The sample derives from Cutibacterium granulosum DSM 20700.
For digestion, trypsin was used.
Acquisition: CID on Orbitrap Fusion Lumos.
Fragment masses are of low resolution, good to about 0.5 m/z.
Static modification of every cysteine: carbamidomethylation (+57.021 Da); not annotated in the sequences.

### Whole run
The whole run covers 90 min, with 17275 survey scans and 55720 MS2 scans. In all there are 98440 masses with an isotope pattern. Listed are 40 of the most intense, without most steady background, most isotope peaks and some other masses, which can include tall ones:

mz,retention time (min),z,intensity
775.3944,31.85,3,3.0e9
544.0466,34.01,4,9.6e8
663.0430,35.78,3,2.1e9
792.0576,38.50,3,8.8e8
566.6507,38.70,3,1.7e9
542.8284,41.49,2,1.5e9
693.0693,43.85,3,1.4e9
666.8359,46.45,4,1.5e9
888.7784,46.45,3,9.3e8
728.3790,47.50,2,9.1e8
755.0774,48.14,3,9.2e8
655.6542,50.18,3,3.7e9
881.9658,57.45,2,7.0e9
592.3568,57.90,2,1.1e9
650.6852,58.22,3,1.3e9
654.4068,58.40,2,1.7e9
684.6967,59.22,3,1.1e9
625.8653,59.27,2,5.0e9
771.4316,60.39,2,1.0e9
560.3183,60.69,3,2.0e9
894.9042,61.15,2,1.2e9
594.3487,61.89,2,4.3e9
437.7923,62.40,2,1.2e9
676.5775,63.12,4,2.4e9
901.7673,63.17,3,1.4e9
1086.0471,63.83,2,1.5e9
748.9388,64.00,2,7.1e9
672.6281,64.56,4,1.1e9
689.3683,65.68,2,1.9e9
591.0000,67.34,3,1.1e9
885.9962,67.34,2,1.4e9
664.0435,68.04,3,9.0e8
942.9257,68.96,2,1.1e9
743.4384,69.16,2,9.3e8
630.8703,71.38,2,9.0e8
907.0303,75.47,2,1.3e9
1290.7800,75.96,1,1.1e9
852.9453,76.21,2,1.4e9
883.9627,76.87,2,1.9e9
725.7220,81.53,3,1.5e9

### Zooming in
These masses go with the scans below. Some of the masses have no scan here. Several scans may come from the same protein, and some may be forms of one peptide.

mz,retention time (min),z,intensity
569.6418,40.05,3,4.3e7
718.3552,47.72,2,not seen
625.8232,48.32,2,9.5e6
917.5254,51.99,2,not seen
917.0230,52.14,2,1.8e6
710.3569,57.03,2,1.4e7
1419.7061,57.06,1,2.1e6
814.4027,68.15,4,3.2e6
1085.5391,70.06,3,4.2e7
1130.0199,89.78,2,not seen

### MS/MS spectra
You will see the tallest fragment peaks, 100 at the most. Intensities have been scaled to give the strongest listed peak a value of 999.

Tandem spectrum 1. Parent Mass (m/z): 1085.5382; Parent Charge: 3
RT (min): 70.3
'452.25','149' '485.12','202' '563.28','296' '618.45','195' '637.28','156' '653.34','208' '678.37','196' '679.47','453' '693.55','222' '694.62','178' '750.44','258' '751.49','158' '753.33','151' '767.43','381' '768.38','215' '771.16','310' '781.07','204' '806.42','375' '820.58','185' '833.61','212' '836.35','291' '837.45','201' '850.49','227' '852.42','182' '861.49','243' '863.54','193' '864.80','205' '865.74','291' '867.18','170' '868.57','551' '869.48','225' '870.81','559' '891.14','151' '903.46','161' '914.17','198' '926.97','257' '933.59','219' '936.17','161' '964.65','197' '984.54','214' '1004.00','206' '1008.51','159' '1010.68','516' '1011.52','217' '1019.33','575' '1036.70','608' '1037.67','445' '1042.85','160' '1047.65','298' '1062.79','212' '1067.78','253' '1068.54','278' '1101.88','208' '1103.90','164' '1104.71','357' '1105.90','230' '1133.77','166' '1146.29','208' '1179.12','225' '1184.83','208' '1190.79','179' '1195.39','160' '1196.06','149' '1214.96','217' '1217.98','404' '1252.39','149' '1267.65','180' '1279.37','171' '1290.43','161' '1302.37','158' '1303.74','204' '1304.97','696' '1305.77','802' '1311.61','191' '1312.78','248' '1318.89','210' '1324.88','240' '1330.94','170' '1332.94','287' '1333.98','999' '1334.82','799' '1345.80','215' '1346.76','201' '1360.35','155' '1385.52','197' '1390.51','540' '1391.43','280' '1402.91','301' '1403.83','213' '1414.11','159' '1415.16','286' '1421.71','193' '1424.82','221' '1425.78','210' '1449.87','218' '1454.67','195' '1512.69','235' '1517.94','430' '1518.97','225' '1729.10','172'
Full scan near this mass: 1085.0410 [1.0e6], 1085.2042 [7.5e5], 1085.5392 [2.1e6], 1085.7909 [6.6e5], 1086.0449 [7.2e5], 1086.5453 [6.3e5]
Leading candidate: GWLAGYTDVSHDVITHVNALGNLSDVTADGR picked at isotope +1 [90%]; or GWLAGYTDVSHDVITHVN[+0.9840]ALGNLSDVTADGR [5%]
Deamidation and a 13C precursor both add about 1 Da.
Matched peaks, assuming the first: [(618.45, "y6"), (820.58, "y8"), (870.81, "y17^2"), (933.59, "y9"), (1019.33, "b19^2"), (1047.65, "y10"), (1104.71, "y11"), (1105.90, "y11 isotope"), (1146.29, "y22^2"), (1196.06, "y23^2"), (1217.98, "b23^2 or y12"), (1303.74, "y25^2"), (1318.89, "b25^2"), (1385.52, "y26^2"), (1402.91, "y14"), (1403.83, "y14 isotope"), (1414.11, "y27^2"), (1454.67, "b28^2")]

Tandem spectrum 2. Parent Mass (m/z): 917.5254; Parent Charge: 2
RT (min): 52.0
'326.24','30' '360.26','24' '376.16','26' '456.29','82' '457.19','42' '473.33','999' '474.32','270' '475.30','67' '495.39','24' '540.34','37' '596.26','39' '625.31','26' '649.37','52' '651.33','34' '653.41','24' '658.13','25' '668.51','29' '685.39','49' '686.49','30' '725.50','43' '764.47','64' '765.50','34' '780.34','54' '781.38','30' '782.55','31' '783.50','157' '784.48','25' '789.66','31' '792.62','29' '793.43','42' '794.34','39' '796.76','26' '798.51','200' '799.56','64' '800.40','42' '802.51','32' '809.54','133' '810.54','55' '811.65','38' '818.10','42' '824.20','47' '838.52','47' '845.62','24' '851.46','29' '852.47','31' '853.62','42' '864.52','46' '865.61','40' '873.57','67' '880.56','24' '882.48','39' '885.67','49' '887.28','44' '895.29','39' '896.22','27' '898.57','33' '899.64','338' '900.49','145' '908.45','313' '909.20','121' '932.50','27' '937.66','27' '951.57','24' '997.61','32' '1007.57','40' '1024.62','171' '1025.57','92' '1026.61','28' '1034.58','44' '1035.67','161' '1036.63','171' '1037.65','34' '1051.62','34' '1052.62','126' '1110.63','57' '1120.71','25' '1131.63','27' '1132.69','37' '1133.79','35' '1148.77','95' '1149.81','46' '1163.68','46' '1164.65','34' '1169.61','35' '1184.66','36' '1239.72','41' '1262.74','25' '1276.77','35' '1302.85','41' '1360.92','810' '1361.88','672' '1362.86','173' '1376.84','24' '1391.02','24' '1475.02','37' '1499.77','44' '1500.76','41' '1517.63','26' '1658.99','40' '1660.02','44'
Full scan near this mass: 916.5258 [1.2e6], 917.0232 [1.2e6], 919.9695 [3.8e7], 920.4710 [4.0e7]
Leading candidate: AAGQVLIRPELPDLGQR picked at isotope +1 [98%]
Matched peaks: [(360.26, "y3"), (456.29, "y4-NH3"), (473.33, "y4"), (474.32, "y4 isotope"), (540.34, "b6"), (653.41, "b7"), (685.39, "y6"), (792.62, "b8-NH3"), (798.51, "y7"), (799.56, "y7 isotope"), (809.54, "b8"), (810.54, "b8 isotope"), (908.45, "precursor-H2O^2"), (1024.62, "y9"), (1025.57, "y9 isotope"), (1035.67, "b10"), (1120.71, "a11"), (1131.63, "b11-NH3"), (1148.77, "b11"), (1149.81, "b11 isotope"), (1163.68, "y10-NH3"), (1164.65, "y10-NH3 isotope"), (1276.77, "y11-NH3"), (1360.92, "b13"), (1361.88, "b13 isotope"), (1658.99, "b16"), (1660.02, "b16 isotope")]

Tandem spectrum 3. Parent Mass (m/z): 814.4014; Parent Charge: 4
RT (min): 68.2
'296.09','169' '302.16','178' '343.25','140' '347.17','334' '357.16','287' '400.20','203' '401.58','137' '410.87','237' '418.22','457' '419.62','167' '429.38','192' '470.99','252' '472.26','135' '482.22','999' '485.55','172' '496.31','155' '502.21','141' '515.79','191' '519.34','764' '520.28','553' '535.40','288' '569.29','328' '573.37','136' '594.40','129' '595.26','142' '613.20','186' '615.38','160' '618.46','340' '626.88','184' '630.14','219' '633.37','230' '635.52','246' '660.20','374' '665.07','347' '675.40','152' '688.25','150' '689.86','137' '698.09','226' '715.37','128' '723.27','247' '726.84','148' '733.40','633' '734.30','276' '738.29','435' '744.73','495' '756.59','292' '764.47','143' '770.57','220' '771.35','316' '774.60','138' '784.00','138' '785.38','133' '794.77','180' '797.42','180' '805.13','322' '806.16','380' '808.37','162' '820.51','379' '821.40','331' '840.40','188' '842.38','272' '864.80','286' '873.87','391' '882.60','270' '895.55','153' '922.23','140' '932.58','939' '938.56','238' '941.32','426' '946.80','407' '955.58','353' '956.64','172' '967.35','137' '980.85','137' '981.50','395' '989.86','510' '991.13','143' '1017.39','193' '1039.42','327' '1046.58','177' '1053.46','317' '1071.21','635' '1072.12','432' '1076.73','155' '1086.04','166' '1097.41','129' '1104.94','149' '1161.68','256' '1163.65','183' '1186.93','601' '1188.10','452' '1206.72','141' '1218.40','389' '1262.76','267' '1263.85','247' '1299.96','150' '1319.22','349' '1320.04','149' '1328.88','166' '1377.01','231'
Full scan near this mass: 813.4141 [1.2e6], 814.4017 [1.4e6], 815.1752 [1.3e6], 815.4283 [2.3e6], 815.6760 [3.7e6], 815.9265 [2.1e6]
Leading candidate: GWLAGYTDVSHDVITHVN[+0.9840]ALGNLSDVTADGR [60%]; or GWLAGYTDVSHDVITHVNALGN[+0.9840]LSDVTADGR [15%]
The doubt is over which residue is modified.
Matched peaks, assuming the first: [(347.17, "y3"), (357.16, "b3"), (400.20, "y4-H2O or a4"), (410.87, "y8^2"), (418.22, "y4"), (519.34, "y5"), (594.40, "b11^2"), (618.46, "y6"), (715.37, "y7-H2O"), (733.40, "y7"), (734.30, "y7 isotope"), (808.37, "b15^2"), (820.51, "y8 or y16^2"), (946.80, "b27^3"), (1161.68, "b22^2"), (1218.40, "b23^2"), (1319.22, "b25^2")]

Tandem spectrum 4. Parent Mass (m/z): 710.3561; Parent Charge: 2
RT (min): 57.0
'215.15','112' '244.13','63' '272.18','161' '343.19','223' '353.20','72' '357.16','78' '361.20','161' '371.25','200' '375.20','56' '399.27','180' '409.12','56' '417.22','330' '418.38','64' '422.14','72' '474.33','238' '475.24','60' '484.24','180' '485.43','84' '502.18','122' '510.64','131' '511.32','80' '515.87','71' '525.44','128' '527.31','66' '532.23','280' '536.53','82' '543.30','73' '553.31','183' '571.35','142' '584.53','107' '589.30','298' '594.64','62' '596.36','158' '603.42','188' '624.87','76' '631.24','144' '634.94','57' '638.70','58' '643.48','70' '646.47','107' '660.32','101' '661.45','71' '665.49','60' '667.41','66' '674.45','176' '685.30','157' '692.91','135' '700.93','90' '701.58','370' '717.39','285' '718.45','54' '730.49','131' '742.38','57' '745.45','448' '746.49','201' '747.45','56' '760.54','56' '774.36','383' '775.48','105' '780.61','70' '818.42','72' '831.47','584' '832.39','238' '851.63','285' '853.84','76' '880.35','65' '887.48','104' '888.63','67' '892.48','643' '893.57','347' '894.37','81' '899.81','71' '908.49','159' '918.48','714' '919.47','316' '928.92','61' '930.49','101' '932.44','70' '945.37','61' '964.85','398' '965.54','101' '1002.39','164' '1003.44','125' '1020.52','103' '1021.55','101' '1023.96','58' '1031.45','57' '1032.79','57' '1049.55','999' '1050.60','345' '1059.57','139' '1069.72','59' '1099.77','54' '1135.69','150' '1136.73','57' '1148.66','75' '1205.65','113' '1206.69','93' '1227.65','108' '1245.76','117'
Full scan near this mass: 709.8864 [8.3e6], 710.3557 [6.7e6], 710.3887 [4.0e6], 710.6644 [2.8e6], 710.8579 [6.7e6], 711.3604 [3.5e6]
Leading candidate: TLGVMSGGGADLWR [99%]
Matched peaks: [(215.15, "b2"), (244.13, "a3"), (272.18, "b3"), (343.19, "y2-H2O or a4"), (353.20, "b4-H2O"), (361.20, "y2"), (371.25, "b4"), (474.33, "y3"), (475.24, "y3 isotope"), (484.24, "b5-H2O"), (502.18, "b5"), (525.44, "y10^2"), (571.35, "b6-H2O or y4-H2O"), (589.30, "y4 or b6"), (603.42, "y12^2"), (646.47, "b7"), (660.32, "y5"), (685.30, "b8-H2O"), (701.58, "precursor-H2O^2"), (717.39, "y6"), (718.45, "y6 isotope"), (742.38, "b9-H2O"), (760.54, "b9"), (774.36, "y7"), (775.48, "y7 isotope"), (831.47, "y8"), (832.39, "y8 isotope"), (918.48, "y9"), (919.47, "y9 isotope"), (1049.55, "y10"), (1050.60, "y10 isotope"), (1059.57, "b12"), (1148.66, "y11"), (1205.65, "y12"), (1206.69, "y12 isotope"), (1227.65, "b13-H2O"), (1245.76, "b13")]

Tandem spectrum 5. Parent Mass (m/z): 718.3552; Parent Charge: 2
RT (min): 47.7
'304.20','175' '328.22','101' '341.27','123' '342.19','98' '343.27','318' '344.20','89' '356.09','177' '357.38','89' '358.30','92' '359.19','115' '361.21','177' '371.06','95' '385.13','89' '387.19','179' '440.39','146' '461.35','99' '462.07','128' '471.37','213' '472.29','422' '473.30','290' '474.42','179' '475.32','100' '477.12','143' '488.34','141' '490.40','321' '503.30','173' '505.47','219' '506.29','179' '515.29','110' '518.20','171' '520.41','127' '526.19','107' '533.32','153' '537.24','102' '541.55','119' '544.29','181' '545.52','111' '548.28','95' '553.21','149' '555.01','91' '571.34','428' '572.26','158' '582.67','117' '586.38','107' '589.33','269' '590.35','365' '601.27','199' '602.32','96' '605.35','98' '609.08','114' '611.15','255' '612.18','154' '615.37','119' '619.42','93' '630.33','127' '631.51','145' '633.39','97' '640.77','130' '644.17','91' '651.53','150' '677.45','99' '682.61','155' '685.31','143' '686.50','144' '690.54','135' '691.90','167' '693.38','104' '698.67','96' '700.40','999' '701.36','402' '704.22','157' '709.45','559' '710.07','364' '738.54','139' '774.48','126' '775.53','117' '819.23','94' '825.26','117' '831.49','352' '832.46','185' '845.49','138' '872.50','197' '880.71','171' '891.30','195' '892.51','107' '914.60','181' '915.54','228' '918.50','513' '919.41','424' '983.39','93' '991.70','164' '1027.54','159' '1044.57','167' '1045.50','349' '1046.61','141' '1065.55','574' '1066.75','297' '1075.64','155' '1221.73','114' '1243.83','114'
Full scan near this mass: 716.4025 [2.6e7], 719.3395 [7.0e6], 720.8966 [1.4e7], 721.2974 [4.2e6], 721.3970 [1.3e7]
Against scan 4, this peptide measures about 16.00 Da heavier. Recurring here: that scan's y2, y7, y8 and y9. Shifted by that mass: scan 4's b5 to 518.20, b12 to 1075.64, y10 to 1065.55, y12 to 1221.73.
Leading candidate: TLGVM[+15.9949]SGGGADLWR [99%]
Matched peaks: [(343.27, "y2-H2O or a4"), (361.21, "y2"), (490.40, "a5"), (518.20, "b5"), (589.33, "y4"), (605.35, "b6"), (709.45, "precursor-H2O^2"), (774.48, "y7"), (831.49, "y8"), (832.46, "y8 isotope"), (918.50, "y9"), (1065.55, "y10"), (1066.75, "y10 isotope"), (1075.64, "b12"), (1221.73, "y12")]

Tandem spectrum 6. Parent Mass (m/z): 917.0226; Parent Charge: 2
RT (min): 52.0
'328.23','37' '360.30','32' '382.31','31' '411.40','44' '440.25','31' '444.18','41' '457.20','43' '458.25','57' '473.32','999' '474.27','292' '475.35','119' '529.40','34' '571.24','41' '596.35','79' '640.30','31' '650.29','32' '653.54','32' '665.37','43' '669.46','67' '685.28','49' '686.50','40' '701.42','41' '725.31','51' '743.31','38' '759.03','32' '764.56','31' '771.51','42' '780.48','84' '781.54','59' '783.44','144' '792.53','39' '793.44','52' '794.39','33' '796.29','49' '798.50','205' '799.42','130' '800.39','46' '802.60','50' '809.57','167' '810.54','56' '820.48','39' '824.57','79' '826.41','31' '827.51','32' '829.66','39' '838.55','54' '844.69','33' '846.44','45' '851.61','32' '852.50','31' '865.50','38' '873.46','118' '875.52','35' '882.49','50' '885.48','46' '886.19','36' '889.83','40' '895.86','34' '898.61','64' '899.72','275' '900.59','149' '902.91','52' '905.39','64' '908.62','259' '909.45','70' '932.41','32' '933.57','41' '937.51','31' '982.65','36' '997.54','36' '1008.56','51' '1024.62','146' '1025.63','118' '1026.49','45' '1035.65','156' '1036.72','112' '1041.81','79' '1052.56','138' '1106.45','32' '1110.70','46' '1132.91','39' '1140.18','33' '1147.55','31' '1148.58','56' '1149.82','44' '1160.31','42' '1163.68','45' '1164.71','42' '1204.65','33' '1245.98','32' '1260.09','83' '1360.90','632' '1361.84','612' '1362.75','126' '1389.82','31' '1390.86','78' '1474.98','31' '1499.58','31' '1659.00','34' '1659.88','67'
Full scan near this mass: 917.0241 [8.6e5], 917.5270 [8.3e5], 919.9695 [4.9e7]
Leading candidate: AAGQVLIRPELPDLGQR [99%]
Matched peaks: [(328.23, "b4"), (360.30, "y3"), (473.32, "y4"), (474.27, "y4 isotope"), (653.54, "b7"), (780.48, "y7-H2O"), (792.53, "b8-NH3"), (798.50, "y7"), (799.42, "y7 isotope"), (809.57, "b8"), (810.54, "b8 isotope"), (1024.62, "y9"), (1025.63, "y9 isotope"), (1035.65, "b10"), (1036.72, "b10 isotope"), (1163.68, "y10-NH3"), (1164.71, "y10-NH3 isotope"), (1360.90, "b13"), (1361.84, "b13 isotope"), (1389.82, "y12-NH3"), (1659.00, "b16")]

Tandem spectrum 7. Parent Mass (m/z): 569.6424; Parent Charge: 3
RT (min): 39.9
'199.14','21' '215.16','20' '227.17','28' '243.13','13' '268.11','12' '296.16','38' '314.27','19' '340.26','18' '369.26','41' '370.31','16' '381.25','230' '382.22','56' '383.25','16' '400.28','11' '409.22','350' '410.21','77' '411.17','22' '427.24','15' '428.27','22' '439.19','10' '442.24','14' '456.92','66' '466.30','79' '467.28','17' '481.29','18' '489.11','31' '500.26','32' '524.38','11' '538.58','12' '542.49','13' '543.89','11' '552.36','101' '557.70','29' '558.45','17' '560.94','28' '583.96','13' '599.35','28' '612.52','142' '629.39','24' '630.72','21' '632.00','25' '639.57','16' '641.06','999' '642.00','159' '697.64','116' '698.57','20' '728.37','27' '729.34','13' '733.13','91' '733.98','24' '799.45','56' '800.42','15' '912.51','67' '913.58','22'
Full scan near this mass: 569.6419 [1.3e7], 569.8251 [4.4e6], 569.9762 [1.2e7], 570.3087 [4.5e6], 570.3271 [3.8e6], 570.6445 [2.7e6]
Leading candidate: unknown

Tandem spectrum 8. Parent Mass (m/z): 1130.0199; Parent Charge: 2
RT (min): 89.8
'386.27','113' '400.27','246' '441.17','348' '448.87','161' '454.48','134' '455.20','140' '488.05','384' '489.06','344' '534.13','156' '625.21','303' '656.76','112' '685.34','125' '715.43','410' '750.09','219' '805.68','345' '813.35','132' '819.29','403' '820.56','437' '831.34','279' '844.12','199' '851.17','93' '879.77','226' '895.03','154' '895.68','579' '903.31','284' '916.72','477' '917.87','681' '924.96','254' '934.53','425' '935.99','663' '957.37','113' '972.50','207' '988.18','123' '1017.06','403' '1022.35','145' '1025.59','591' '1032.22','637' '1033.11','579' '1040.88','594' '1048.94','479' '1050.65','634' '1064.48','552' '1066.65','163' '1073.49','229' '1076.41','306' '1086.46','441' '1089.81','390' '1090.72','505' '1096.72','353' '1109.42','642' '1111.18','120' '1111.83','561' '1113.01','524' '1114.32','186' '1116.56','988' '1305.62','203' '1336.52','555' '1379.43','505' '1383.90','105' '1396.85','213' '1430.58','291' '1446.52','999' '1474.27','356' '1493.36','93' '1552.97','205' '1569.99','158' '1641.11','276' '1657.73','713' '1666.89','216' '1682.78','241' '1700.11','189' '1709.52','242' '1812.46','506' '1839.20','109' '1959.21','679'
Leading candidate: unknown

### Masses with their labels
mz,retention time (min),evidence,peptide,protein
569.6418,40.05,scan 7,unassigned,-
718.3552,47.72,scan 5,TLGVM[+15.9949]SGGGADLWR,Protein RhsD (U1ETF4)
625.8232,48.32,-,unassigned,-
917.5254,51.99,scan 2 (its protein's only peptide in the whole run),AAGQVLIRPELPDLGQR picked at isotope +1,Multi-domain protein (U1F8T7) (rests on one peptide)
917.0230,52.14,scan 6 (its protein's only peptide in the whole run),AAGQVLIRPELPDLGQR,Multi-domain protein (U1F8T7) (rests on one peptide)
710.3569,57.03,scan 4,TLGVMSGGGADLWR,Protein RhsD (U1ETF4)
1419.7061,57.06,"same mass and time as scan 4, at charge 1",TLGVMSGGGADLWR,Protein RhsD (U1ETF4)
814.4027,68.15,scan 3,GWLAGYTDVSHDVITHVN[+0.9840]ALGNLSDVTADGR (uncertain),"Protein RhsD (U1ETF4), if the peptide is right"
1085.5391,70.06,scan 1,GWLAGYTDVSHDVITHVNALGNLSDVTADGR picked at isotope +1,Protein RhsD (U1ETF4)
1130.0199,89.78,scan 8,unassigned,-

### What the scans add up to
- Scans 1, 4 and 5: 2 peptides of Protein RhsD (H641_09733, U1ETF4). These scans cover residues 994-1024 and 1053-1066 of its 1405 residues. Scan 3 may belong here too.